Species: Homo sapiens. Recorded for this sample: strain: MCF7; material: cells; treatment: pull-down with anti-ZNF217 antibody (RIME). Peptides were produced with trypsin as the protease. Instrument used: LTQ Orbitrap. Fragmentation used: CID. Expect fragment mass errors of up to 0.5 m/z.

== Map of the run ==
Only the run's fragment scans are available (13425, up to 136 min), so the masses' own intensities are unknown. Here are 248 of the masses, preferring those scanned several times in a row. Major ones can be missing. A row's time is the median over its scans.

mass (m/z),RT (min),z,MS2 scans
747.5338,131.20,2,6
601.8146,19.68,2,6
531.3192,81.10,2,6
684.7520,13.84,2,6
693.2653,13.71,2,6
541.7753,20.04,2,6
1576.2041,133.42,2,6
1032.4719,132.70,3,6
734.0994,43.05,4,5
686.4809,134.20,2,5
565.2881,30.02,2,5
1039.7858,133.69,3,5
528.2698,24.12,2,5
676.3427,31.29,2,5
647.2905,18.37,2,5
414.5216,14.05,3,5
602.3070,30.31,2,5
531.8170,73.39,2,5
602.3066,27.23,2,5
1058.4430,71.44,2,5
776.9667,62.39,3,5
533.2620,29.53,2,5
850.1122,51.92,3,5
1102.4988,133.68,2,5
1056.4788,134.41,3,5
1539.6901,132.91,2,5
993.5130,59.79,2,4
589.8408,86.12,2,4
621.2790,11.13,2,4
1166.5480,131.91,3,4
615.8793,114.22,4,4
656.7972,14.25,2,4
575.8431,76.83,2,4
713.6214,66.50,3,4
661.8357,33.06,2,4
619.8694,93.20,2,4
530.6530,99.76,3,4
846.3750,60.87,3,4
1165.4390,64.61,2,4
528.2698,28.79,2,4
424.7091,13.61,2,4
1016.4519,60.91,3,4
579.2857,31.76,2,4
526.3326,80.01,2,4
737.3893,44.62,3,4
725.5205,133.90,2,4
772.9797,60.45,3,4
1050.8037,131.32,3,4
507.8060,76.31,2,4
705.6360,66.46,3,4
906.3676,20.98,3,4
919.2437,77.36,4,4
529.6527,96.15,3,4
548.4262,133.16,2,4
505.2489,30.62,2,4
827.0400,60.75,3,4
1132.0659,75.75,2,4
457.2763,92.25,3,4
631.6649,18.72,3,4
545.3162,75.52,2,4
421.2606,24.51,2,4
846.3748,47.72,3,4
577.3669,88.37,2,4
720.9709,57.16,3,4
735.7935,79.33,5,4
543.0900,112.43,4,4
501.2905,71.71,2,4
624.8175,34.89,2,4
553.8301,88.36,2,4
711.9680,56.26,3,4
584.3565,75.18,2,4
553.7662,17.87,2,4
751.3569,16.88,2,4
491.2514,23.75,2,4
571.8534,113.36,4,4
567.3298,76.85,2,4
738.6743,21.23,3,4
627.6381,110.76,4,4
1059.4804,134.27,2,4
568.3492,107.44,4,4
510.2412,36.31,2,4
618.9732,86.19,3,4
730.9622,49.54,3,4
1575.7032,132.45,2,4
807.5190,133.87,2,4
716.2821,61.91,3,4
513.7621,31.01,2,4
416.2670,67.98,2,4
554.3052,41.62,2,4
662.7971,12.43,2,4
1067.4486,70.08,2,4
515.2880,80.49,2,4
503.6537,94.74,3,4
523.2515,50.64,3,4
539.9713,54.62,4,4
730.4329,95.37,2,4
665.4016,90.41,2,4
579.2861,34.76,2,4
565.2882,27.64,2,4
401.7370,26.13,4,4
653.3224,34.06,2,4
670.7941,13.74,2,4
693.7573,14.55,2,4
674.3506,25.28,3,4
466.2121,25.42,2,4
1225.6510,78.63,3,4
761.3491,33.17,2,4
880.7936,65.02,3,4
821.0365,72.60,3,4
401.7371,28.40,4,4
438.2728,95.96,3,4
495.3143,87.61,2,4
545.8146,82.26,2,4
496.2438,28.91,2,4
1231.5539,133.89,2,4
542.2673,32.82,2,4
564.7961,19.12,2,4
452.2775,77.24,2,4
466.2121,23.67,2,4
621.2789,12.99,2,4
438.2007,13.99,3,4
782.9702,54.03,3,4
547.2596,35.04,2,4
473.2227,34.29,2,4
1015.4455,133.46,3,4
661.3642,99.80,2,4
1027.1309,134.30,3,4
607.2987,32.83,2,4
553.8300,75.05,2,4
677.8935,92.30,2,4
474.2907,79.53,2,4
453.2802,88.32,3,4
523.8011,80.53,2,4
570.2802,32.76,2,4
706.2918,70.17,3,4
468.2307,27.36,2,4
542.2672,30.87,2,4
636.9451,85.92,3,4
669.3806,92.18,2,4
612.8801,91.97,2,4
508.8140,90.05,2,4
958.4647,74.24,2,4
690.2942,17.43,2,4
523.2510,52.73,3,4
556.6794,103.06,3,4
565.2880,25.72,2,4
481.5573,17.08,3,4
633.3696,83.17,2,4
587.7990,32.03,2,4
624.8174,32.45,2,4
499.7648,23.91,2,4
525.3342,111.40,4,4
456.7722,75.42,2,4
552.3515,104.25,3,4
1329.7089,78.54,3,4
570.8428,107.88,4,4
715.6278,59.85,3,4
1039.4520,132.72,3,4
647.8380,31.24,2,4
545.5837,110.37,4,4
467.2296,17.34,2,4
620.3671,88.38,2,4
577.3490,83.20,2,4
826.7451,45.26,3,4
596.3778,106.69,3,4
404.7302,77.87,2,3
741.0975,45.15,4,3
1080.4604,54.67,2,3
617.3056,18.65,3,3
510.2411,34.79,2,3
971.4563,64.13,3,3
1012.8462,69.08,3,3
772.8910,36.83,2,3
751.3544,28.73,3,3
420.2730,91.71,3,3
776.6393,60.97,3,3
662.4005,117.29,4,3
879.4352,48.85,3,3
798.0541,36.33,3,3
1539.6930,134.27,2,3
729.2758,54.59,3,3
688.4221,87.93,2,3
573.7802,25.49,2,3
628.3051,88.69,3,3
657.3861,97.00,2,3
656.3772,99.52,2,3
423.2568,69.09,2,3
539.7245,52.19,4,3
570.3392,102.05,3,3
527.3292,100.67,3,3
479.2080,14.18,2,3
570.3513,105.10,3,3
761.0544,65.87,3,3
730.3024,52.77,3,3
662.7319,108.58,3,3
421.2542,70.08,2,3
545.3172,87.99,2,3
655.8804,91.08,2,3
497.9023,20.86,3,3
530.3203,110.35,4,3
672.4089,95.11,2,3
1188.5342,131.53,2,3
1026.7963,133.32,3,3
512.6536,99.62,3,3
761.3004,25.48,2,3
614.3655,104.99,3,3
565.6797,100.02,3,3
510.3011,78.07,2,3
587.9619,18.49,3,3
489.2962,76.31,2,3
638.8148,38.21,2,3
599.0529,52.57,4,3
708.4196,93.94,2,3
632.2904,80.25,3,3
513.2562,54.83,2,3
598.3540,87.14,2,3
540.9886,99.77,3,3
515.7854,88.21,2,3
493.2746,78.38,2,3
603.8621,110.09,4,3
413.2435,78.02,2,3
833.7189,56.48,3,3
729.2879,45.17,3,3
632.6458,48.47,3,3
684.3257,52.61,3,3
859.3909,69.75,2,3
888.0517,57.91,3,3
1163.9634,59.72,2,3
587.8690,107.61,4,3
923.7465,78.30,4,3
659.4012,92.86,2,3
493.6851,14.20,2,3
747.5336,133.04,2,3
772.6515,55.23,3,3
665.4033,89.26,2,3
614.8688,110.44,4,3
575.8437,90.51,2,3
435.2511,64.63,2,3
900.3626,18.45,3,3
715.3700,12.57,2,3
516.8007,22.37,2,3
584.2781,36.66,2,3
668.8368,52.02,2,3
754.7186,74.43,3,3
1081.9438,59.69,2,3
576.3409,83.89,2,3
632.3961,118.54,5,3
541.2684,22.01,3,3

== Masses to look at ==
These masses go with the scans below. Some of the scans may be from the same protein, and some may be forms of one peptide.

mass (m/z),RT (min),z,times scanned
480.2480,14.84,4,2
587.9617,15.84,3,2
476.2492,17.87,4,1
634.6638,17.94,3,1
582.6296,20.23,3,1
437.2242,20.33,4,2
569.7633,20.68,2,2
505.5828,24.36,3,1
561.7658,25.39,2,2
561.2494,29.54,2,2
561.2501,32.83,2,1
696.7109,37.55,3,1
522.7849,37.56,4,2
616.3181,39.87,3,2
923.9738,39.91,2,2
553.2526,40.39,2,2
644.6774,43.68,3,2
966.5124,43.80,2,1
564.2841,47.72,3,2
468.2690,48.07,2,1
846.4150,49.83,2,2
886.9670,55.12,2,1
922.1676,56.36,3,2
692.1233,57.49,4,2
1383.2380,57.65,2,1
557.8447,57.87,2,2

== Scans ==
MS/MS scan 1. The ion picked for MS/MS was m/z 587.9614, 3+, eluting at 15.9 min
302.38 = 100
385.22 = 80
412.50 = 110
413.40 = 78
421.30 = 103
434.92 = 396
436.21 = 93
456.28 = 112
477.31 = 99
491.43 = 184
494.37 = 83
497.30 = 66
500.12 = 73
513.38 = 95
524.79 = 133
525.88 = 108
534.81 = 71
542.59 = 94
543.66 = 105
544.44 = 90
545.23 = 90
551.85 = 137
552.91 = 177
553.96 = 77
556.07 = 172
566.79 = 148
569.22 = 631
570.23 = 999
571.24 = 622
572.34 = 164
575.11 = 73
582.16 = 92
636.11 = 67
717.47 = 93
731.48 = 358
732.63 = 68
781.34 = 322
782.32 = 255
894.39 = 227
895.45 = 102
Explained peaks: y7 781.34, y8 +L 894.39, b5²⁺ 302.38, b6 +Q 731.48, b7²⁺ +H 434.92, b8²⁺ +L 491.43, b9²⁺ +S 534.81, p-H2O³⁺ 582.16, b6 isotope 732.63, y8 isotope 895.45
Interpretation: RPVSYQHLSNSM[Oxidation]AQK (highly likely)
From: Zinc finger protein 217 (ZNF217, O75362)

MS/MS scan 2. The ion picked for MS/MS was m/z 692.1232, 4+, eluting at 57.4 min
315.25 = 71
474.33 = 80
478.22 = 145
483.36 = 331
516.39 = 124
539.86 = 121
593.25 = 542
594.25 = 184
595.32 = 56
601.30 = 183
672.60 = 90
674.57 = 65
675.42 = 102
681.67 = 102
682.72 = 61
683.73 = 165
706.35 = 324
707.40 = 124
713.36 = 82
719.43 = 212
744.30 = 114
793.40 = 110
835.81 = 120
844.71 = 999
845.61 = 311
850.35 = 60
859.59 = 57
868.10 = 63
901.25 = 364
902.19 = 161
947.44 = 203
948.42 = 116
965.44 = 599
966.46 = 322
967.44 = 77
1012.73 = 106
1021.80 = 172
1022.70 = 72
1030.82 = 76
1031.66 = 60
Explained peaks: y3 +PAK 315.25, y4 +Y 478.22, y5 +D 593.25, y6 +I 706.35, y7 +S 793.40, y8 +G 850.35, y9 +N[Deamidated] 965.44, y9²⁺ 483.36, y10²⁺ +I 539.86, y13²⁺ +SSN 683.73, y17²⁺ 868.10, b7 719.43, b10²⁺ +PSQ 516.39, b15²⁺ 744.30, b17²⁺ +SN 844.71, b18²⁺ +I 901.25, b21²⁺ +N[Deamidated]GS 1030.82, y9-H2O 947.44, y5 isotope 594.25, y6 isotope 707.40, y9 isotope 966.46
Interpretation: LKPLPVAPSQPTLGSSNIN[Deamidated]GSIDYPAK (highly likely)
From: Zinc finger protein 217 (ZNF217, O75362)

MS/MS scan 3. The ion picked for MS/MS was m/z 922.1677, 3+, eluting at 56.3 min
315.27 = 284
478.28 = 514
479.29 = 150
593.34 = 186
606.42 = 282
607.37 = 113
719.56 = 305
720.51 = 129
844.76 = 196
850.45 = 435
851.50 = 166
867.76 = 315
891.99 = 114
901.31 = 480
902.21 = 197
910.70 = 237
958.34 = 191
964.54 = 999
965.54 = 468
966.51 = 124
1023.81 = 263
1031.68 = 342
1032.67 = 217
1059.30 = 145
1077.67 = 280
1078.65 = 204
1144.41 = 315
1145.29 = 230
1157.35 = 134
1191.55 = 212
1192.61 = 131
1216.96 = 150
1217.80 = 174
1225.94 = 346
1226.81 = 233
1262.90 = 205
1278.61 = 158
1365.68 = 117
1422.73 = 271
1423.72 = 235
Compared with scan 2, the neutral mass is about 0.98 Da lighter. The peaks in common include scan 2's b7, b17²⁺, b18²⁺, y3, y4, y5, y8 and y17²⁺.
Explained peaks: y3 +PAK 315.27, y4 +Y 478.28, y5 +D 593.34, y8 +GSI 850.45, y9 +N 964.54, y10 +I 1077.67, y11 +N 1191.55, y12 +S 1278.61, y13 +S 1365.68, y14 +G 1422.73, y17²⁺ +PTL 867.76, y20²⁺ +PSQ 1023.81, y21²⁺ +A 1059.30, y23²⁺ +PV 1157.35, b7 719.56, b10 +PSQ 1031.68, b17²⁺ 844.76, b18²⁺ +I 901.31, b19²⁺ +N 958.34, b23²⁺ 1144.41, b24²⁺ +Y 1225.94, b18-H2O²⁺ 891.99, y4 isotope 479.29, b7 isotope 720.51, y8 isotope 851.50, y9 isotope 965.54, b10 isotope 1032.67, y10 isotope 1078.65, y11 isotope 1192.61, y14 isotope 1423.72
Interpretation: LKPLPVAPSQPTLGSSNINGSIDYPAK (almost certain)
From: Zinc finger protein 217 (ZNF217, O75362)

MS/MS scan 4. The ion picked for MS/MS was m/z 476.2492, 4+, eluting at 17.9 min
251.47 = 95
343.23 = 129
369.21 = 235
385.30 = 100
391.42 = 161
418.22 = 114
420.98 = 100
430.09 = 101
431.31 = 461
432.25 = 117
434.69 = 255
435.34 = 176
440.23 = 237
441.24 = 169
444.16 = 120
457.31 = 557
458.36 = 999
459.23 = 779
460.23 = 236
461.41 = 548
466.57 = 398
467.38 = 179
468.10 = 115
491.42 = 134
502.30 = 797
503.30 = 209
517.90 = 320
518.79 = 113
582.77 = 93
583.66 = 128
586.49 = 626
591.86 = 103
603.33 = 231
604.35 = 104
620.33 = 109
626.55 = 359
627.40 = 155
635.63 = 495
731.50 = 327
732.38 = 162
Explained peaks: y3 +QKR 431.31, y4 +A 502.30, y8²⁺ 461.41, y9²⁺ +L 517.90, y10²⁺ +H 586.49, b4 440.23, b5 +Y 603.33, b7²⁺ +QH 434.69, b10²⁺ +LSN 591.86, b11²⁺ +S 635.63, b8²⁺ or b13³⁺ 491.42, b10-H2O²⁺ or y15³⁺ 582.77, y3 isotope 432.25, y4 isotope 503.30, b5 isotope 604.35
Interpretation: RPVSYQHLSNSMAQKR (almost certain)
From: Zinc finger protein 217 (ZNF217, O75362)

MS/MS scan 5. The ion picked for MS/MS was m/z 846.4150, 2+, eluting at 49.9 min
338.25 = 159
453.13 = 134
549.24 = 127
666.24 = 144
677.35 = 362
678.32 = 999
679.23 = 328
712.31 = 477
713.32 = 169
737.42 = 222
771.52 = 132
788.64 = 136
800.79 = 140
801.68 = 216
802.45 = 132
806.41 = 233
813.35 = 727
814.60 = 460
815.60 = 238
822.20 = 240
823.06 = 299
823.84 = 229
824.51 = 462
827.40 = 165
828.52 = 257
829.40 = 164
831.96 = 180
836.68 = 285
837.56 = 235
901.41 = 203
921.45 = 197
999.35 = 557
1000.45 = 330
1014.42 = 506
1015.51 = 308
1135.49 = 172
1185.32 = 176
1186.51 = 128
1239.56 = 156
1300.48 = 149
Explained peaks: y2 +YR 338.25, y3 +N[Deamidated] 453.13, y6 +PGA 678.32, y7 +Q 806.41, y8 +D 921.45, y10 +DV 1135.49, b8 771.52, b10 +DQ 1014.42, b13 +PGA 1239.56, y6 isotope 679.23, b10 isotope 1015.51
Interpretation: SSVVALDVDQPGAN[Deamidated]YR (more likely than not)
From: Zinc finger protein 217 (ZNF217, O75362), if the peptide is right

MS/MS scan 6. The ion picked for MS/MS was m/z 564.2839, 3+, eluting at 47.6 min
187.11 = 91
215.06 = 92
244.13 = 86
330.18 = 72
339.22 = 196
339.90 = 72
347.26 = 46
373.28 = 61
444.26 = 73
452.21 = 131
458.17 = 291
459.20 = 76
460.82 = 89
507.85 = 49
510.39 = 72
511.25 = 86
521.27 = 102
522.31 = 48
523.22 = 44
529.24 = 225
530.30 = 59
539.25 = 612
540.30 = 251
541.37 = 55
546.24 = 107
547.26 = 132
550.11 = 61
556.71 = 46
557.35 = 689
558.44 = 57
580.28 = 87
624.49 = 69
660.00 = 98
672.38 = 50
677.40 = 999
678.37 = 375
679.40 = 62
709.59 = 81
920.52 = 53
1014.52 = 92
Explained peaks: y3 +NYR 452.21, y5 +GA 580.28, y6²⁺ +P 339.22, y8 +DQ 920.52, y8²⁺ 460.82, y9²⁺ +V 510.39, y11²⁺ +LD 624.49, y12²⁺ +A 660.00, y13²⁺ +V 709.59, b4 373.28, b4²⁺ 187.11, b5 +A 444.26, b6 +L 557.35, b7 +D 672.38, b10 +VDQ 1014.52, b10²⁺ 507.85, b6-H2O 539.25, b11-H2O²⁺ 547.26, y6 or b14²⁺ 677.40, b6-H2O isotope 540.30, b6 isotope 558.44
Interpretation: SSVVALDVDQPGANYR (almost certain)
From: Zinc finger protein 217 (ZNF217, O75362)

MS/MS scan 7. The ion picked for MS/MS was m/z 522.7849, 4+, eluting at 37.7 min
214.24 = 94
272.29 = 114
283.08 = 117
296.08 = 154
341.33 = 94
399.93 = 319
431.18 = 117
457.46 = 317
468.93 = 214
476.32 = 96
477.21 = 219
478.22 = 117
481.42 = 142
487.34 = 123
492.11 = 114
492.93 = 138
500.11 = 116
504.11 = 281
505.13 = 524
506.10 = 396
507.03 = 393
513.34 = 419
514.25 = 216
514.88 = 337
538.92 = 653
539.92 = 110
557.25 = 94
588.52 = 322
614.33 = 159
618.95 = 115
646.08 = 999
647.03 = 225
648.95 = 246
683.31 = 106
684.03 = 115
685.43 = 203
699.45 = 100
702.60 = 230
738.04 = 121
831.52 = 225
Explained peaks: y8²⁺ 481.42, y9²⁺ +D 538.92, y10²⁺ +V 588.52, y11²⁺ +D 646.08, y11³⁺ 431.18, y12²⁺ +L 702.60, y13²⁺ +A 738.04, b6 614.33, b7 +A 685.43, b8²⁺ +L 399.93, b9²⁺ +D 457.46, y3-H2O 476.32, y3-NH3 477.21, a2 214.24
Interpretation: LKSSVVALDVDQPGANYRR (highly likely)
From: Zinc finger protein 217 (ZNF217, O75362)

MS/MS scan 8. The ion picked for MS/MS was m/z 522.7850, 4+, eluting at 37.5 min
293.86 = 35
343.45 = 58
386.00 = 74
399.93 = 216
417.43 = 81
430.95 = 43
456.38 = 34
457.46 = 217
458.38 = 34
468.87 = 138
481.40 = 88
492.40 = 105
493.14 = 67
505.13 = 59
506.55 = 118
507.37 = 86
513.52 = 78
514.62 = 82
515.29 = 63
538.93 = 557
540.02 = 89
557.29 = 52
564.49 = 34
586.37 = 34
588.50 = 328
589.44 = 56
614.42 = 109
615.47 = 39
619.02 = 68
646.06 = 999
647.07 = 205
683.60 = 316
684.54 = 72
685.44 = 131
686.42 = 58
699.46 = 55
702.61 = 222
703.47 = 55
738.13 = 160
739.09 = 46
The same precursor as scan 7 and at about the same time. Recurring here: scan 7's b8²⁺, b9²⁺, y8²⁺, y9²⁺, y10²⁺, y11²⁺, y12²⁺ and y13²⁺.
Explained peaks: y7²⁺ 417.43, y8²⁺ +Q 481.40, y9²⁺ +D 538.93, y10²⁺ +V 588.50, y11²⁺ +D 646.06, y12²⁺ +L 702.61, y12³⁺ 468.87, y13²⁺ +A 738.13, y13³⁺ 492.40, b5 515.29, b6 +V 614.42, b7 +A 685.44, b8²⁺ +L 399.93, b9²⁺ +D 457.46, b11²⁺ +VD 564.49, b6 isotope 615.47, b7 isotope 686.42
Interpretation: LKSSVVALDVDQPGANYRR (highly likely)
From: Zinc finger protein 217 (ZNF217, O75362)

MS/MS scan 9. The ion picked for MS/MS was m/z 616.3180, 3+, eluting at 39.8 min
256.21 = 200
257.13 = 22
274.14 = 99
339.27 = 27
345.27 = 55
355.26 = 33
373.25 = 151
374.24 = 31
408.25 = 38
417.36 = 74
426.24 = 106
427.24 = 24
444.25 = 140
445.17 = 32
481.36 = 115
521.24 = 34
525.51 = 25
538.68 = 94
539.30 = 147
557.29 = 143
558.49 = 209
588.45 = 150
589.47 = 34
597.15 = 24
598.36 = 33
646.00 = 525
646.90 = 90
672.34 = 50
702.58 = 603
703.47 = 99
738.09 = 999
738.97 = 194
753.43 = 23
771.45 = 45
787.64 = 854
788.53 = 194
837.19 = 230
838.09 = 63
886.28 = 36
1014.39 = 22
Compared with scan 6, this peptide measures about 156.10 Da heavier. Recurring here: that scan's b4, b5, b6, b7 and b10. Moved by the same mass, divided by the ion's charge: scan 6's y6²⁺ to 417.36 (y7²⁺ here), y8²⁺ to 538.68 (y9²⁺ here), y9²⁺ to 588.45 (y10²⁺ here), y11²⁺ to 702.58 (y12²⁺ here), y12²⁺ to 738.09 (y13²⁺ here).
Explained peaks: y7²⁺ 417.36, y8²⁺ +Q 481.36, y9²⁺ +D 538.68, y10²⁺ +V 588.45, y11²⁺ +D 646.00, y12²⁺ +L 702.58, y13²⁺ +A 738.09, y14²⁺ +V 787.64, y15³⁺ +V 558.49, b3 +SSV 274.14, b4 +V 373.25, b5 +A 444.25, b6 +L 557.29, b7 +D 672.34, b8 +V 771.45, b10 +DQ 1014.39, b3-H2O 256.21, b4-H2O 355.26, b5-H2O 426.24, b8-H2O 753.43, a4 345.27, y15²⁺ or b16²⁺ 837.19, b4 isotope 374.24, b5-H2O isotope 427.24, b5 isotope 445.17
Interpretation: SSVVALDVDQPGANYRR (almost certain)
From: Zinc finger protein 217 (ZNF217, O75362)

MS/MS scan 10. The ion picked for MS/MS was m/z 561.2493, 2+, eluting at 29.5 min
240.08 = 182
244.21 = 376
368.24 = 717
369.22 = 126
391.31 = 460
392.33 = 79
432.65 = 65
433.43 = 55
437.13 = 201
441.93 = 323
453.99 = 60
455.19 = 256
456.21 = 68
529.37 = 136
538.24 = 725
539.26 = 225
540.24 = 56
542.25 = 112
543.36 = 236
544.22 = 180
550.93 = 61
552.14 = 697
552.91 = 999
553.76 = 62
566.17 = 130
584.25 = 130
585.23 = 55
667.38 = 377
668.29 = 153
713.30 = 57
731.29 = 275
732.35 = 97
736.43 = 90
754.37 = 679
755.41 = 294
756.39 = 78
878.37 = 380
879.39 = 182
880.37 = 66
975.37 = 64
Explained peaks: y2 +PK 244.21, y3 +F 391.31, y4 +M[Oxidation] 538.24, y5 +E 667.38, y6 +S 754.37, y7²⁺ +Q 441.93, b2 +[Gln->pyro-Glu]-QQ 240.08, b3 +Q 368.24, b4 +S 455.19, b5 +E 584.25, b6 +M[Oxidation] 731.29, b7 +F 878.37, b8 +P 975.37, y6-H2O 736.43, b4-H2O 437.13, b5-H2O 566.17, b6-H2O 713.30, p-H2O²⁺ 552.14, b3 isotope 369.22, y3 isotope 392.33, b4 isotope 456.21, y4 isotope 539.26, b5 isotope 585.23, y5 isotope 668.29, b6 isotope 732.35, y6 isotope 755.41, b7 isotope 879.39
Interpretation: [Gln->pyro-Glu]-QQQSEM[Oxidation]FPK (almost certain)
From: Zinc finger protein 217 (ZNF217, O75362)

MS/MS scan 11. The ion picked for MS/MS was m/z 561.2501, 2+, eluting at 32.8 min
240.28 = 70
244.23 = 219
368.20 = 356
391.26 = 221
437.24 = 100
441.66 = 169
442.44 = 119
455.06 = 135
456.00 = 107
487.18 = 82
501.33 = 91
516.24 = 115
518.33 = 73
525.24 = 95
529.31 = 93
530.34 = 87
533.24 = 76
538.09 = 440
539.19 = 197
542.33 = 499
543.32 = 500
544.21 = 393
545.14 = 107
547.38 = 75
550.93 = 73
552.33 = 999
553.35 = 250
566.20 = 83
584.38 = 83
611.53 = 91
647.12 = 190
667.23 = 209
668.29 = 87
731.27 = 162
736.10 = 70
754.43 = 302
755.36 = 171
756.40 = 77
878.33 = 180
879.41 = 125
Same precursor as scan 10, but 3 min later. Recurring here: scan 10's b6, b7, y2, y3, y4, y5, y6 and y7²⁺.
Explained peaks: y2 +PK 244.23, y3 +F 391.26, y4 +M[Oxidation] 538.09, y5 +E 667.23, y6 +S 754.43, y7²⁺ +Q 441.66, b2 +[Gln->pyro-Glu]-QQ 240.28, b3 +Q 368.20, b4 +S 455.06, b5 +E 584.38, b6 +M[Oxidation] 731.27, b7 +F 878.33, b4-H2O 437.24, b5-H2O 566.20, p-H2O²⁺ 552.33, y4 isotope 539.19, y5 isotope 668.29, y6 isotope 755.36, b7 isotope 879.41
Interpretation: [Gln->pyro-Glu]-QQQSEM[Oxidation]FPK (almost certain)
From: Zinc finger protein 217 (ZNF217, O75362)

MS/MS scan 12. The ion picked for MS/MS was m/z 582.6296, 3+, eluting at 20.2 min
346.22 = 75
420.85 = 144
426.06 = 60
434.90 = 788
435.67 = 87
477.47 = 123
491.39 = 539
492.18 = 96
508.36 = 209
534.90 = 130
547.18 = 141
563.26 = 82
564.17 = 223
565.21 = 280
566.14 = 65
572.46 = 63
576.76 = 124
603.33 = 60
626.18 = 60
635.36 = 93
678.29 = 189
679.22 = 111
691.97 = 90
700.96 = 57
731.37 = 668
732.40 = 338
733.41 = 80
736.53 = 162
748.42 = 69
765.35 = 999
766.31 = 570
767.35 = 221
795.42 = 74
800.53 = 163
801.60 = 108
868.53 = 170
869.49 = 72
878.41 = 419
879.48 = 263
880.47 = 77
Relative to scan 1, the neutral mass is about 16.00 Da lighter. Shared peaks include that scan's b6, b7²⁺, b8²⁺ and b9²⁺. Moved by the same mass: that scan's y7 to 765.35, y8 to 878.41.
Explained peaks: y3 +AQK 346.22, y5 +SM 564.17, y6 +N 678.29, y7 +S 765.35, y8 +L 878.41, y9²⁺ +H 508.36, y10²⁺ +Q 572.46, y14²⁺ 795.42, b5 603.33, b6 +Q 731.37, b7 +H 868.53, b7²⁺ 434.90, b8²⁺ +L 491.39, b9²⁺ +S 534.90, b11²⁺ +NS 635.36, b12²⁺ +M 700.96, b13²⁺ +A 736.53, b14²⁺ +Q 800.53, y10-H2O²⁺ 563.26, b12-H2O²⁺ 691.97, p-H2O³⁺ 576.76, b6 isotope 732.40, y7 isotope 766.31, b7 isotope 869.49, y8 isotope 879.48
Interpretation: RPVSYQHLSNSMAQK (almost certain)
From: Zinc finger protein 217 (ZNF217, O75362)

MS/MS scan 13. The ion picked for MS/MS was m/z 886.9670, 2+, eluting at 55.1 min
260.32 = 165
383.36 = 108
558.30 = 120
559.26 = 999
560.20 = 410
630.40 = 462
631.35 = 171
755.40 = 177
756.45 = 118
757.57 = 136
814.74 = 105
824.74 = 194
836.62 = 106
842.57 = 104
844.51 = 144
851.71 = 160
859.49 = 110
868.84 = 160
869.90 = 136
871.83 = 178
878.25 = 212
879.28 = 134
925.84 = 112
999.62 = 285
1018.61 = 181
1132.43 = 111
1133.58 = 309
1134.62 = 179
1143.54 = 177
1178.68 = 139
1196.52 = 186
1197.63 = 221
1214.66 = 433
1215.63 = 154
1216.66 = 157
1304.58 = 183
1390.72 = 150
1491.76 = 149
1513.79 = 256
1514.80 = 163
Explained peaks: y2 +LK 260.32, y5 +PSN[Deamidated] 559.26, y6 +A 630.40, y8 +TL 844.51, y10 +SS 1018.61, y11 +D 1133.58, y14 +SGI 1390.72, y15 +T 1491.76, y17²⁺ +PL 851.71, b4 383.36, b8 755.40, b12 1143.54, b13 +A 1214.66, b16 +PSN[Deamidated] 1513.79, y11-H2O²⁺ 558.30, b9 or y17-H2O²⁺ 842.57, p-H2O²⁺ 878.25, y5 isotope 560.20, y6 isotope 631.35, y11 isotope 1134.62, b13 isotope 1215.63, b16 isotope 1514.80
Interpretation: APLTSGIDSSTLAPSN[Deamidated]LK (almost certain)
From: Zinc finger protein 217 (ZNF217, O75362)

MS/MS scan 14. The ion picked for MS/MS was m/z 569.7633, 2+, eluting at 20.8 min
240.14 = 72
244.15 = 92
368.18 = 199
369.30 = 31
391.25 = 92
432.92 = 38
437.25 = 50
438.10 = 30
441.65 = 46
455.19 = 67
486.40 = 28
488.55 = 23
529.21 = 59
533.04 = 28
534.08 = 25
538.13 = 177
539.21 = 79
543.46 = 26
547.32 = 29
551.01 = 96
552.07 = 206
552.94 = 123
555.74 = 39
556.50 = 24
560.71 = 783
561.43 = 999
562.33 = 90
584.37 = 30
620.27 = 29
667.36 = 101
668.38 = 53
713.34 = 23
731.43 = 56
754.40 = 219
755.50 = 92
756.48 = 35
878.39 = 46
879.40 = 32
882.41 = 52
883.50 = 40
Relative to scan 11, this peptide measures about 17.03 Da heavier. Recurring here: that scan's y2, y3, y4, y5 and y6.
Explained peaks: y2 +PK 244.15, y3 +F 391.25, y4 +M[Oxidation] 538.13, y5 +E 667.36, y6 +S 754.40, y7 +Q 882.41, b2-NH3 240.14, b3-NH3 368.18, b4-NH3 455.19, b7-NH3 878.39, p-H2O²⁺ 560.71, b3-NH3 isotope 369.30, y4 isotope 539.21, y5 isotope 668.38, y6 isotope 755.50, b7-NH3 isotope 879.40
Interpretation: QQQSEM[Oxidation]FPK (almost certain)
From: Zinc finger protein 217 (ZNF217, O75362)

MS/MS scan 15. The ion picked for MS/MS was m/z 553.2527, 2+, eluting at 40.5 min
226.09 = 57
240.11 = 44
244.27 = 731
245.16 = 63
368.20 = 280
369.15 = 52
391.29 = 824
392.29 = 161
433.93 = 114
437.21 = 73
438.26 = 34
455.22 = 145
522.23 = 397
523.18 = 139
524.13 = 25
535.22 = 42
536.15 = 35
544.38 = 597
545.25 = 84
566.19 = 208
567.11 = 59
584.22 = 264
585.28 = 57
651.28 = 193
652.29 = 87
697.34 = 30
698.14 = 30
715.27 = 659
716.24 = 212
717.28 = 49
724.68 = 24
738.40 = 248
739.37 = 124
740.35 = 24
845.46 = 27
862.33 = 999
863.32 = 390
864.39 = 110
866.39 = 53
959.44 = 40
Compared with scan 10, this peptide measures about 15.99 Da lighter. The peaks in common include scan 10's b2, b3, b4, b5, y2 and y3. Moved by the same mass: that scan's b6 to 715.27, b7 to 862.33, b8 to 959.44, y4 to 522.23, y5 to 651.28.
Explained peaks: y2 +PK 244.27, y3 +F 391.29, y4 +M 522.23, y5 +E 651.28, y6 +S 738.40, y7 +Q 866.39, y7²⁺ 433.93, b2 +[Gln->pyro-Glu]-QQ 240.11, b3 +Q 368.20, b4 +S 455.22, b5 +E 584.22, b6 +M 715.27, b7 +F 862.33, b8 +P 959.44, y2-H2O 226.09, b4-H2O 437.21, b5-H2O 566.19, b6-H2O 697.34, b7-NH3 845.46, p-H2O²⁺ 544.38, b3 isotope 369.15, y3 isotope 392.29, y4 isotope 523.18, b5-H2O isotope 567.11, b5 isotope 585.28, y5 isotope 652.29, b6 isotope 716.24, y6 isotope 739.37, b7 isotope 863.32
Interpretation: [Gln->pyro-Glu]-QQQSEMFPK (almost certain)
From: Zinc finger protein 217 (ZNF217, O75362)

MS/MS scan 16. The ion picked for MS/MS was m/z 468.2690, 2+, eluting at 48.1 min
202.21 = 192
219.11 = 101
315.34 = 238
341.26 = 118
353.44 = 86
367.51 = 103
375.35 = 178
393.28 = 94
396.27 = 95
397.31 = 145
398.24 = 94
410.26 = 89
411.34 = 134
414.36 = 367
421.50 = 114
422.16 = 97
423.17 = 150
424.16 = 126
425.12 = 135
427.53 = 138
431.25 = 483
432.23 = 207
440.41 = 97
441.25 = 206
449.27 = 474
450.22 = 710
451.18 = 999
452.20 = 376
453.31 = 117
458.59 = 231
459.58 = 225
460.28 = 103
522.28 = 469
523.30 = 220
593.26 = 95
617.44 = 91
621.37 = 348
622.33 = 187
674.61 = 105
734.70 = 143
Explained peaks: y3 +LSR 375.35, y4 +F 522.28, y5 +V 621.37, y6 +L 734.70, y7²⁺ +N 425.12, b2 +SN 202.21, b3 +L 315.34, b4 +V 414.36, b6 +FL 674.61, b4-H2O 396.27, b4-NH3 397.31, y4 isotope 523.30, y5 isotope 622.33
Interpretation: SNLVFLSR (almost certain)
From: Zinc finger protein 516 (ZNF516, Q92618)

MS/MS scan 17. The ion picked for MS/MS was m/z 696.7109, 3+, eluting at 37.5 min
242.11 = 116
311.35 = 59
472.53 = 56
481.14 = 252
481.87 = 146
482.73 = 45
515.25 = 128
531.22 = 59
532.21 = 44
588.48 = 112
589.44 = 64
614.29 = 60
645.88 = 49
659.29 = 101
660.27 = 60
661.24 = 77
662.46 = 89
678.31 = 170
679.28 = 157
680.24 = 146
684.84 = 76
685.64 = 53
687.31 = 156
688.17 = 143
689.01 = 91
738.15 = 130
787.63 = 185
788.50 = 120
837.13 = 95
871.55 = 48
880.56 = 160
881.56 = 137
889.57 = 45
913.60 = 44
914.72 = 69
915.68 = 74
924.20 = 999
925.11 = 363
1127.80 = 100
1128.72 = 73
The same neutral mass as scan 8, in a different charge state and at about the same time. Shared peaks include that scan's b5, b6, y8²⁺, y10²⁺, y11²⁺ and y13²⁺.
Explained peaks: y8²⁺ 481.14, y10²⁺ +VD 588.48, y11²⁺ +D 645.88, y13²⁺ +AL 738.15, y14²⁺ +V 787.63, y15²⁺ +V 837.13, y16²⁺ +S 880.56, y17²⁺ +S 924.20, y18³⁺ +K 659.29, b2 +LK 242.11, b5 +SSV 515.25, b6 +V 614.29, b9 +ALD 913.60, b11 +VD 1127.80, y5-H2O 661.24, b11 isotope 1128.72
Interpretation: LKSSVVALDVDQPGANYRR (almost certain)
From: Zinc finger protein 217 (ZNF217, O75362)

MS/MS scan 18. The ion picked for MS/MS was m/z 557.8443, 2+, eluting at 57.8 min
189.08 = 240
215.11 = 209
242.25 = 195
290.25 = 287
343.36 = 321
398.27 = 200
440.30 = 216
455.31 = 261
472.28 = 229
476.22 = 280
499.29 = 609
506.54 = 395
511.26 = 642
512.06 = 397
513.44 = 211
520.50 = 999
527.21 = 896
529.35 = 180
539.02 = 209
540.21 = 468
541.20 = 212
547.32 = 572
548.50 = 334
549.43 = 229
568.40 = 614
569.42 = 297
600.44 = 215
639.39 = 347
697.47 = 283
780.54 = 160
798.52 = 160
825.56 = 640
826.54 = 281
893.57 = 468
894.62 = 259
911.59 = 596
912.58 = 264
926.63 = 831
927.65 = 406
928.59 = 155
Explained peaks: y4 476.22, b2 +LQ 242.25, b4 +GV 398.27, b5 +I 511.26, b6 +K 639.39, y7-H2O 798.52
Interpretation: LQGVIKSLEK (highly likely)
From: Cilia- and flagella-associated protein 57 (CFAP57, Q96MR6)

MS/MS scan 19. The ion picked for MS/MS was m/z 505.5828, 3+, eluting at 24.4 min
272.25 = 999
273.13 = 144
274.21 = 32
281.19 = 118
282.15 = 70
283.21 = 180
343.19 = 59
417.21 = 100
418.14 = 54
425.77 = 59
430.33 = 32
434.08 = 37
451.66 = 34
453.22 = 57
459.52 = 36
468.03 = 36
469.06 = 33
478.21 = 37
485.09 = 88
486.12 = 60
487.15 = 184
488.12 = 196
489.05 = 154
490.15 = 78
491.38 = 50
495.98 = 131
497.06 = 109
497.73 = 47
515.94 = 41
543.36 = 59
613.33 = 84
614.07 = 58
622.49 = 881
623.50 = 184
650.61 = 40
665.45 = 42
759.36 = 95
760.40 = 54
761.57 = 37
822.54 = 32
Explained peaks: y2 +PR 272.25, y10²⁺ 515.94, y13²⁺ +PGD 650.61, b6 485.09, b14²⁺ 622.49, b14-H2O²⁺ 613.33
Interpretation: ASGPGDPAPAGHLDPR (about even)
From: Zinc finger protein 516 (ZNF516, Q92618), if the peptide is right

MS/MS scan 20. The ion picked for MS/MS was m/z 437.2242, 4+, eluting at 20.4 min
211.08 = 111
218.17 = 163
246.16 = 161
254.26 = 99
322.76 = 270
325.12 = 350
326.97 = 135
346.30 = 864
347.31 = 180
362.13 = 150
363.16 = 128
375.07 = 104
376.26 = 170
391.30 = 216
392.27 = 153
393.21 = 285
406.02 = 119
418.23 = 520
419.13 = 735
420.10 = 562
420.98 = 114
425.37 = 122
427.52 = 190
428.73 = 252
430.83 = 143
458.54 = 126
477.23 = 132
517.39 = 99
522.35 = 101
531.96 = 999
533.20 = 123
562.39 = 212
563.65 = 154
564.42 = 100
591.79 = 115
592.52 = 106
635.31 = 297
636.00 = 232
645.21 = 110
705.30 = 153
Relative to scan 4, this peptide measures about 156.10 Da lighter. The peaks in common include that scan's b10²⁺ and b11²⁺. Moved by the same mass: that scan's y4 to 346.30 (y3 here).
Explained peaks: y3 +AQK 346.30, y4 +M 477.23, b2 +RP 254.26, b10²⁺ 591.79, b11²⁺ +S 635.31, a3 325.12
Interpretation: RPVSYQHLSNSMAQK (highly likely)
From: Zinc finger protein 217 (ZNF217, O75362)

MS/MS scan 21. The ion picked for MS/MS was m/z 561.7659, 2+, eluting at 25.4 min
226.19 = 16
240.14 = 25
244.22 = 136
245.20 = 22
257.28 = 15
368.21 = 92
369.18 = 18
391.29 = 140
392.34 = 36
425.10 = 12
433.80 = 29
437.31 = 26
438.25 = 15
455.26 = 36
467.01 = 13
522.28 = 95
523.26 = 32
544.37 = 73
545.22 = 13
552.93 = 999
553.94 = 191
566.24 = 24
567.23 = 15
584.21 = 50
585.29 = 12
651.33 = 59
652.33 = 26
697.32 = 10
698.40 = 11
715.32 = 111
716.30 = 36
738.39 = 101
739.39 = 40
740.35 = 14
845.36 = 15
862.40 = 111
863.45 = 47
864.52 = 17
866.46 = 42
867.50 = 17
Against scan 14, the neutral mass is about 15.99 Da lighter. Recurring here: that scan's y2 and y3. Moved by the same mass: that scan's y4 to 522.28, y5 to 651.33, y6 to 738.39, y7 to 866.46.
Explained peaks: y2 +PK 244.22, y3 +F 391.29, y4 +M 522.28, y5 +E 651.33, y6 +S 738.39, y7 +Q 866.46, y7²⁺ 433.80, b2-NH3 240.14, b3-NH3 368.21, b4-NH3 455.26, b5-NH3 584.21, b6-NH3 715.32, b7-NH3 862.40, p-H2O²⁺ 552.93, b3-NH3 isotope 369.18, y3 isotope 392.34, y4 isotope 523.26, b5-NH3 isotope 585.29, y5 isotope 652.33, b6-NH3 isotope 716.30, y6 isotope 739.39, b7-NH3 isotope 863.45, y7 isotope 867.50
Interpretation: QQQSEMFPK (almost certain)
From: Zinc finger protein 217 (ZNF217, O75362)

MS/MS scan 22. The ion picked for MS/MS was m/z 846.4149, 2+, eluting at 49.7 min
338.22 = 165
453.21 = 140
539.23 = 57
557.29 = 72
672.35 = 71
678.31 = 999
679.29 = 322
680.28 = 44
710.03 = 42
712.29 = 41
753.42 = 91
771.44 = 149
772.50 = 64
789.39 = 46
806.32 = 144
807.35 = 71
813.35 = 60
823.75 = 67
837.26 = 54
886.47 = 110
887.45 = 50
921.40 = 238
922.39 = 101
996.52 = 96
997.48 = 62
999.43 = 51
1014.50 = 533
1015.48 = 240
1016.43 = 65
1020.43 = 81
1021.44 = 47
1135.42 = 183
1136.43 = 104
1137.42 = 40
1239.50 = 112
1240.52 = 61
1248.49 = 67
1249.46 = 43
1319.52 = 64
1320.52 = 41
Relative to scan 6, the neutral mass is about 0.99 Da heavier. Recurring here: that scan's b6, b7, b10 and y13²⁺.
Explained peaks: y2 +YR 338.22, y3 +N[Deamidated] 453.21, y6 +PGA 678.31, y7 +Q 806.32, y8 +D 921.40, y9 +V 1020.43, y10 +D 1135.42, y11 +L 1248.49, y12 +A 1319.52, y13²⁺ +V 710.03, b6 557.29, b7 +D 672.35, b8 +V 771.44, b9 +D 886.47, b10 +Q 1014.50, b13 +PGA 1239.50, y7-NH3 789.39, b6-H2O 539.23, b8-H2O 753.42, b10-H2O 996.52, y6 isotope 679.29, b8 isotope 772.50, y7 isotope 807.35, b9 isotope 887.45, y8 isotope 922.39, b10 isotope 1015.48, y9 isotope 1021.44, y10 isotope 1136.43, b13 isotope 1240.52, y11 isotope 1249.46, y12 isotope 1320.52
Interpretation: SSVVALDVDQPGAN[Deamidated]YR (almost certain)
From: Zinc finger protein 217 (ZNF217, O75362)

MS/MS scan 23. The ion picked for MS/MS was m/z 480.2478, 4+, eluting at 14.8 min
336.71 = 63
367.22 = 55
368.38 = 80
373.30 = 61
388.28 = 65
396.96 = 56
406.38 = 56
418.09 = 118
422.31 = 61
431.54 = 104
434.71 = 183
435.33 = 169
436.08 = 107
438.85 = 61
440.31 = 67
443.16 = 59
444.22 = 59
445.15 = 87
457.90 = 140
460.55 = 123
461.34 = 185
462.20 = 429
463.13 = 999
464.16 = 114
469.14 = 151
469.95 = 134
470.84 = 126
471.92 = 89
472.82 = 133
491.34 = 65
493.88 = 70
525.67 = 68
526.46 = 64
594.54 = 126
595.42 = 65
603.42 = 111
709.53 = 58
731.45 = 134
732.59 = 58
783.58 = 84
Relative to scan 4, this peptide measures about 15.99 Da heavier. Recurring here: scan 4's b4, b5, b7²⁺ and y3. Moved by the same mass, divided by the ion's charge: that scan's y8²⁺ to 469.14, y10²⁺ to 594.54.
Explained peaks: y3 +QKR 431.54, y8²⁺ 469.14, y10²⁺ +HL 594.54, y13²⁺ +SYQ 783.58, b4 440.31, b5 +Y 603.42, b6 +Q 731.45, b7²⁺ +H 434.71, b8²⁺ +L 491.34, b4-H2O 422.31, b6 isotope 732.59
Interpretation: RPVSYQHLSNSM[Oxidation]AQKR (almost certain)
From: Zinc finger protein 217 (ZNF217, O75362)

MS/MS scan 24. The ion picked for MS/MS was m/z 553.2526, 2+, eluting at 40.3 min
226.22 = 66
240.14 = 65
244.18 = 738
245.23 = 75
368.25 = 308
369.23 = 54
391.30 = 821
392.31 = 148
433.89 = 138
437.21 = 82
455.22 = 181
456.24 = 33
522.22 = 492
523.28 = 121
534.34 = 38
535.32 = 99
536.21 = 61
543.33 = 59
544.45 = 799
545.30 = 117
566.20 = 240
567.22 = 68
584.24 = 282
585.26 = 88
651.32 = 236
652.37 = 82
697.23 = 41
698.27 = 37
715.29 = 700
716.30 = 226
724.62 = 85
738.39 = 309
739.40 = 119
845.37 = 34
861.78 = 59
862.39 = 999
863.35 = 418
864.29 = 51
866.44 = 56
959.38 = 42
Same precursor as scan 15 and at about the same time. Shared peaks include scan 15's b8, y2, y3, y4, y5, y6, y7 and y7²⁺.
Explained peaks: y2 +PK 244.18, y3 +F 391.30, y4 +M 522.22, y5 +E 651.32, y6 +S 738.39, y7 +Q 866.44, y7²⁺ 433.89, b2 +[Gln->pyro-Glu]-QQ 240.14, b3 +Q 368.25, b4 +S 455.22, b5 +E 584.24, b6 +M 715.29, b7 +F 862.39, b8 +P 959.38, y2-H2O 226.22, b4-H2O 437.21, b5-H2O 566.20, b6-H2O 697.23, b7-NH3 845.37, p-H2O²⁺ 544.45, b3 isotope 369.23, y3 isotope 392.31, b4 isotope 456.24, y4 isotope 523.28, b5 isotope 585.26, y5 isotope 652.37, b6 isotope 716.30, y6 isotope 739.40, b7 isotope 863.35
Interpretation: [Gln->pyro-Glu]-QQQSEMFPK (almost certain)
From: Zinc finger protein 217 (ZNF217, O75362)

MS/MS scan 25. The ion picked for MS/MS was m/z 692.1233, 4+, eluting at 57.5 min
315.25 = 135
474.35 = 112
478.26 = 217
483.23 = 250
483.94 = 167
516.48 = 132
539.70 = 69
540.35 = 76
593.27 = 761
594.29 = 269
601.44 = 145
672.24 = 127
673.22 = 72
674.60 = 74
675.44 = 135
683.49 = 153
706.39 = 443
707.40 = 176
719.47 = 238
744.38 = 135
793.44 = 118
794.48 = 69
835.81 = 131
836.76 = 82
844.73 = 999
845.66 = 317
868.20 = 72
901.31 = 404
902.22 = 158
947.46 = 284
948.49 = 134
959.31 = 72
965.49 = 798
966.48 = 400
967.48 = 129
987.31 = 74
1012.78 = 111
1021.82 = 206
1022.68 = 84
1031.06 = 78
Same precursor as scan 2 and at about the same time. Recurring here: that scan's y4, y5, y6, y7, y9, y9²⁺, y10²⁺ and y17²⁺.
Explained peaks: y3 +PAK 315.25, y4 +Y 478.26, y5 +D 593.27, y6 +I 706.39, y7 +S 793.44, y9 +N[Deamidated]G 965.49, y9²⁺ 483.23, y10²⁺ +I 539.70, y17²⁺ 868.20, b7 719.47, b10²⁺ +PSQ 516.48, b13²⁺ +PTL 672.24, b15²⁺ +GS 744.38, b17²⁺ +SN 844.73, b18²⁺ +I 901.31, b20²⁺ +N[Deamidated]G 987.31, y9-H2O 947.46, y5 isotope 594.29, y6 isotope 707.40, y7 isotope 794.48, y9-H2O isotope 948.49, y9 isotope 966.48
Interpretation: LKPLPVAPSQPTLGSSNIN[Deamidated]GSIDYPAK (more likely than not)
From: Zinc finger protein 217 (ZNF217, O75362), if the peptide is right

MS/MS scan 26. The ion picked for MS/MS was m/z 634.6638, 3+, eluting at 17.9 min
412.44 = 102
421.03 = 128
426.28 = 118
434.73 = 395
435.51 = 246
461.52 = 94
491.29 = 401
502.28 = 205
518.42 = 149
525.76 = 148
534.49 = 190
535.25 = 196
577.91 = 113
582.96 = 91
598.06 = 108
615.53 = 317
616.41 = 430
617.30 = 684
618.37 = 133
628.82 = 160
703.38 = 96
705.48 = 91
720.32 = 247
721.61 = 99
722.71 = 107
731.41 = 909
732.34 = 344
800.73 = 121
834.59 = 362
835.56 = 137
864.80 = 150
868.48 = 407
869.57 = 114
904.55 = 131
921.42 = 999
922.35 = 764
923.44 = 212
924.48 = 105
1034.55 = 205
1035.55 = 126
The same neutral mass as scan 4, in a different charge state and at about the same time. Recurring here: scan 4's b7²⁺, y4 and y8²⁺.
Explained peaks: y4 502.28, y6 +SM 720.32, y7 +N 834.59, y8 +S 921.42, y8²⁺ 461.52, y9 +L 1034.55, b6 731.41, b7 +H 868.48, b7²⁺ 434.73, b8²⁺ +L 491.29, b9²⁺ +S 535.25, b14²⁺ 800.73, b9-H2O²⁺ 525.76, b10-H2O²⁺ or y15³⁺ 582.96, y6-NH3 or a6 703.38, p-H2O³⁺ 628.82, b6 isotope 732.34, y7 isotope 835.56, b7 isotope 869.57, y9 isotope 1035.55
Interpretation: RPVSYQHLSNSMAQKR (almost certain)
From: Zinc finger protein 217 (ZNF217, O75362)

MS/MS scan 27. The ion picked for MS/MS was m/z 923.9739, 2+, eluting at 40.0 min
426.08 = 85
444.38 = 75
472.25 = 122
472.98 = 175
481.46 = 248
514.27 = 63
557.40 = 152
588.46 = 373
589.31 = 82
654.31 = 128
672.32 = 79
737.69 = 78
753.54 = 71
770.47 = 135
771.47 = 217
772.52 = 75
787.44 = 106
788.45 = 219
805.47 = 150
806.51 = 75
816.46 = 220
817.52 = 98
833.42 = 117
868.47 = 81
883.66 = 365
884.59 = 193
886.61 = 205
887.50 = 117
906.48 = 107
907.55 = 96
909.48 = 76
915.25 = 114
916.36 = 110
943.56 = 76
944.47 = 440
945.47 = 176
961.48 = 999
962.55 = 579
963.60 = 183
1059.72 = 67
The same neutral mass as scan 9, at another charge and at about the same time. Shared peaks include scan 9's b5, b6, b7, b8, y8²⁺, y10²⁺ and y14²⁺.
Explained peaks: y7 833.42, y8 +Q 961.48, y8²⁺ 481.46, y10²⁺ +VD 588.46, y14²⁺ 787.44, b5 444.38, b6 +L 557.40, b7 +D 672.32, b8 +V 771.47, b9 +D 886.61, y7-NH3 816.46, y8-H2O 943.56, y8-NH3 944.47, y9-NH3 1059.72, b5-H2O 426.08, b7-H2O 654.31, b8-H2O 753.54, b9-H2O 868.47, p-H2O²⁺ 915.25, b8 isotope 772.52, y7-NH3 isotope 817.52, b9 isotope 887.50, y8-NH3 isotope 945.47, y8 isotope 962.55
Interpretation: SSVVALDVDQPGANYRR (almost certain)
From: Zinc finger protein 217 (ZNF217, O75362)

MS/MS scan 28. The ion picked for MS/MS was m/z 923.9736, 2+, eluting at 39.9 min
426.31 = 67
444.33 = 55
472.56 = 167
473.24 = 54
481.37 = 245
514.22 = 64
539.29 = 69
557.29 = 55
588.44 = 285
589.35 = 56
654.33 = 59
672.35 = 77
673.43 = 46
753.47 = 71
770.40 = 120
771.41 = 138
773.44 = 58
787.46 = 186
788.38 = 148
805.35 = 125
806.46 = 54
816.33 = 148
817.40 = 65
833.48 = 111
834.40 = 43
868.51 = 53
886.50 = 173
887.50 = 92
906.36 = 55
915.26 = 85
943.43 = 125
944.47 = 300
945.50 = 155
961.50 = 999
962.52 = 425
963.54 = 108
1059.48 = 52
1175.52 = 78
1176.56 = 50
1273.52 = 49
The same neutral mass as scan 9, at another charge and at about the same time. The peaks in common include scan 9's b5, b6, b7, b8, y8²⁺, y10²⁺ and y14²⁺.
Explained peaks: y7 833.48, y8 +Q 961.50, y8²⁺ 481.37, y10 +VD 1175.52, y10²⁺ 588.44, y14²⁺ 787.46, b5 444.33, b6 +L 557.29, b7 +D 672.35, b8 +V 771.41, b9 +D 886.50, y7-NH3 816.33, y8-NH3 944.47, y9-NH3 1059.48, y11-NH3 1273.52, b5-H2O 426.31, b6-H2O 539.29, b7-H2O 654.33, b8-H2O 753.47, b9-H2O 868.51, p-H2O²⁺ 915.26, y7-NH3 isotope 817.40, y7 isotope 834.40, b9 isotope 887.50, y8-NH3 isotope 945.50, y8 isotope 962.52, y10 isotope 1176.56
Interpretation: SSVVALDVDQPGANYRR (highly likely)
From: Zinc finger protein 217 (ZNF217, O75362)

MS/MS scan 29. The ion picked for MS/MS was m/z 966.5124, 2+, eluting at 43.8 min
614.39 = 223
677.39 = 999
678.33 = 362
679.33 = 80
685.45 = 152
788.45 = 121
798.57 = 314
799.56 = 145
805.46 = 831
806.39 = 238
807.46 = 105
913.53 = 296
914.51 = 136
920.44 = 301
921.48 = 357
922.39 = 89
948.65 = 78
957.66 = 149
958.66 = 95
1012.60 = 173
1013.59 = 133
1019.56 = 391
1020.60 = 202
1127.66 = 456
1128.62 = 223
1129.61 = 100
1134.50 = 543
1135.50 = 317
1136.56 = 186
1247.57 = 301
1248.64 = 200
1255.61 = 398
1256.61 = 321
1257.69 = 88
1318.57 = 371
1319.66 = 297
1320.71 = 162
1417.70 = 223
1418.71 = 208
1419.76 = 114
Compared with scan 17, the neutral mass is about 156.10 Da lighter. The peaks in common include that scan's b6, b9 and b11.
Explained peaks: y6 677.39, y7 +Q 805.46, y8 +D 920.44, y9 +V 1019.56, y10 +D 1134.50, y11 +L 1247.57, y12 +A 1318.57, y13 +V 1417.70, b6 614.39, b7 +A 685.45, b8 +L 798.57, b9 +D 913.53, b10 +V 1012.60, b11 +D 1127.66, b12 +Q 1255.61, y7-NH3 788.45, p-H2O²⁺ 957.66, y6 isotope 678.33, b8 isotope 799.56, y7 isotope 806.39, b9 isotope 914.51, b10 isotope 1013.59, y9 isotope 1020.60, b11 isotope 1128.62, y10 isotope 1135.50, y11 isotope 1248.64, b12 isotope 1256.61, y12 isotope 1319.66, y13 isotope 1418.71
Interpretation: LKSSVVALDVDQPGANYR (highly likely)
From: Zinc finger protein 217 (ZNF217, O75362)

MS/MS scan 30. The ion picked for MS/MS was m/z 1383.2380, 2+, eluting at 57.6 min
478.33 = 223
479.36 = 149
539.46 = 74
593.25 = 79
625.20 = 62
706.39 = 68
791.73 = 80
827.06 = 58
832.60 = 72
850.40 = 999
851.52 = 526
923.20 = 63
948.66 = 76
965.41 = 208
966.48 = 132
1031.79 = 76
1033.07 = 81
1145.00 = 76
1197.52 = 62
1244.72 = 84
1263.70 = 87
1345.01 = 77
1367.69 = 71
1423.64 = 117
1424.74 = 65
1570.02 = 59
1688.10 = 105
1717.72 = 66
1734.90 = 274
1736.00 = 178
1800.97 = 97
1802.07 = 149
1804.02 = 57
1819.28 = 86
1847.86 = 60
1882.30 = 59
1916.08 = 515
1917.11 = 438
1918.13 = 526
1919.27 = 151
The same neutral mass as scan 2, at another charge and at about the same time. Recurring here: scan 2's y4, y5, y6, y8 and y9.
Explained peaks: y4 478.33, y5 +D 593.25, y6 +I 706.39, y8 +GS 850.40, y9 +N[Deamidated] 965.41, y14 1423.64, y17 +PTL 1734.90, b10 1031.79, b17 1688.10, b18 +I 1800.97, b19 +N[Deamidated] 1916.08, y17-NH3 1717.72, y8 isotope 851.52, y9 isotope 966.48, y14 isotope 1424.74, y17 isotope 1736.00, b19 isotope 1917.11
Interpretation: LKPLPVAPSQPTLGSSNIN[Deamidated]GSIDYPAK (highly likely)
From: Zinc finger protein 217 (ZNF217, O75362)

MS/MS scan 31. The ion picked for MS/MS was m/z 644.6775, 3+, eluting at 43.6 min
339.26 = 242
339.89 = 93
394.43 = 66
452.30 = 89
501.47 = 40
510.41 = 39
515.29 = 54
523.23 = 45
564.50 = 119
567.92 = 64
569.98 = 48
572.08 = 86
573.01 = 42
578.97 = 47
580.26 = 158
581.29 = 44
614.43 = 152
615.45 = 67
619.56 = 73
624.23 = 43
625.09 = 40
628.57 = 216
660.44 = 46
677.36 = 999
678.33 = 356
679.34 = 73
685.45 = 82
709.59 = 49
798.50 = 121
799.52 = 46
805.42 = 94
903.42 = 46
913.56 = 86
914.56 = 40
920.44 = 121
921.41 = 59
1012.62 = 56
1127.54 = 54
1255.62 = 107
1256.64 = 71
Same neutral mass as scan 29, in a different charge state and at about the same time. The peaks in common include that scan's b8, b9, b10, b11, b12, y6, y7 and y8.
Explained peaks: y3 +NYR 452.30, y4 +A 523.23, y5 +G 580.26, y6 +P 677.36, y6²⁺ 339.26, y7 +Q 805.42, y8 +D 920.44, y9²⁺ +V 510.41, y10²⁺ +D 567.92, y11²⁺ +L 624.23, y13²⁺ +VA 709.59, b5 515.29, b6 +V 614.43, b7 +A 685.45, b8 +L 798.50, b9 +D 913.56, b10 +V 1012.62, b11 +D 1127.54, b11²⁺ 564.50, b12 +Q 1255.62, b12²⁺ 628.57, y8-NH3 903.42, b12-H2O²⁺ 619.56, y5 isotope 581.29, y6 isotope 678.33, b8 isotope 799.52, b9 isotope 914.56, y8 isotope 921.41, b12 isotope 1256.64
Interpretation: LKSSVVALDVDQPGANYR (almost certain)
From: Zinc finger protein 217 (ZNF217, O75362)

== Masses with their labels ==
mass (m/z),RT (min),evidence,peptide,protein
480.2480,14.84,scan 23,RPVSYQHLSNSM[Oxidation]AQKR,ZNF217
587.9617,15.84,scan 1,RPVSYQHLSNSM[Oxidation]AQK,ZNF217
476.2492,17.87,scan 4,RPVSYQHLSNSMAQKR,ZNF217
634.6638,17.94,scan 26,RPVSYQHLSNSMAQKR,ZNF217
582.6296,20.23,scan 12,RPVSYQHLSNSMAQK,ZNF217
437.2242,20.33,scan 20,RPVSYQHLSNSMAQK,ZNF217
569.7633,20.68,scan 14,QQQSEM[Oxidation]FPK,ZNF217
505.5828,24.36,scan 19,ASGPGDPAPAGHLDPR (uncertain),"ZNF516, if the peptide is right"
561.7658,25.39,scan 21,QQQSEMFPK,ZNF217
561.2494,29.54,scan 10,[Gln->pyro-Glu]-QQQSEM[Oxidation]FPK,ZNF217
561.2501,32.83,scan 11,[Gln->pyro-Glu]-QQQSEM[Oxidation]FPK,ZNF217
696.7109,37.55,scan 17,LKSSVVALDVDQPGANYRR,ZNF217
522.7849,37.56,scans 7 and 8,LKSSVVALDVDQPGANYRR,ZNF217
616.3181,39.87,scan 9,SSVVALDVDQPGANYRR,ZNF217
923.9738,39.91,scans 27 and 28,SSVVALDVDQPGANYRR,ZNF217
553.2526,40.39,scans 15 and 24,[Gln->pyro-Glu]-QQQSEMFPK,ZNF217
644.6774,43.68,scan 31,LKSSVVALDVDQPGANYR,ZNF217
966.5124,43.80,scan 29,LKSSVVALDVDQPGANYR,ZNF217
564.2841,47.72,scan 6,SSVVALDVDQPGANYR,ZNF217
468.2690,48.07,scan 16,SNLVFLSR,ZNF516
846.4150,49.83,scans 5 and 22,SSVVALDVDQPGAN[Deamidated]YR,ZNF217
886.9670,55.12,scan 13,APLTSGIDSSTLAPSN[Deamidated]LK,ZNF217
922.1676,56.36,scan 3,LKPLPVAPSQPTLGSSNINGSIDYPAK,ZNF217
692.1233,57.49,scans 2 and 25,LKPLPVAPSQPTLGSSNIN[Deamidated]GSIDYPAK,ZNF217
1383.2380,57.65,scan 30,LKPLPVAPSQPTLGSSNIN[Deamidated]GSIDYPAK,ZNF217
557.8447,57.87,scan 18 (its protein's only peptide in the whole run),LQGVIKSLEK,CFAP57 (rests on one peptide)

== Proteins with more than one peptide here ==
- Scans 1, 2, 3, 4, 6, 7, 8, 9, 10, 11, 12, 13, 14, 15, 17, 20, 21, 22, 23, 24, 26, 27, 28, 29, 30 and 31: 9 peptides of Zinc finger protein 217 (ZNF217, O75362). These scans cover residues 802-819, 836-844, 861-887, 920-938 and 1015-1030 of its 1048 residues. Scans 5 and 25 may belong here too.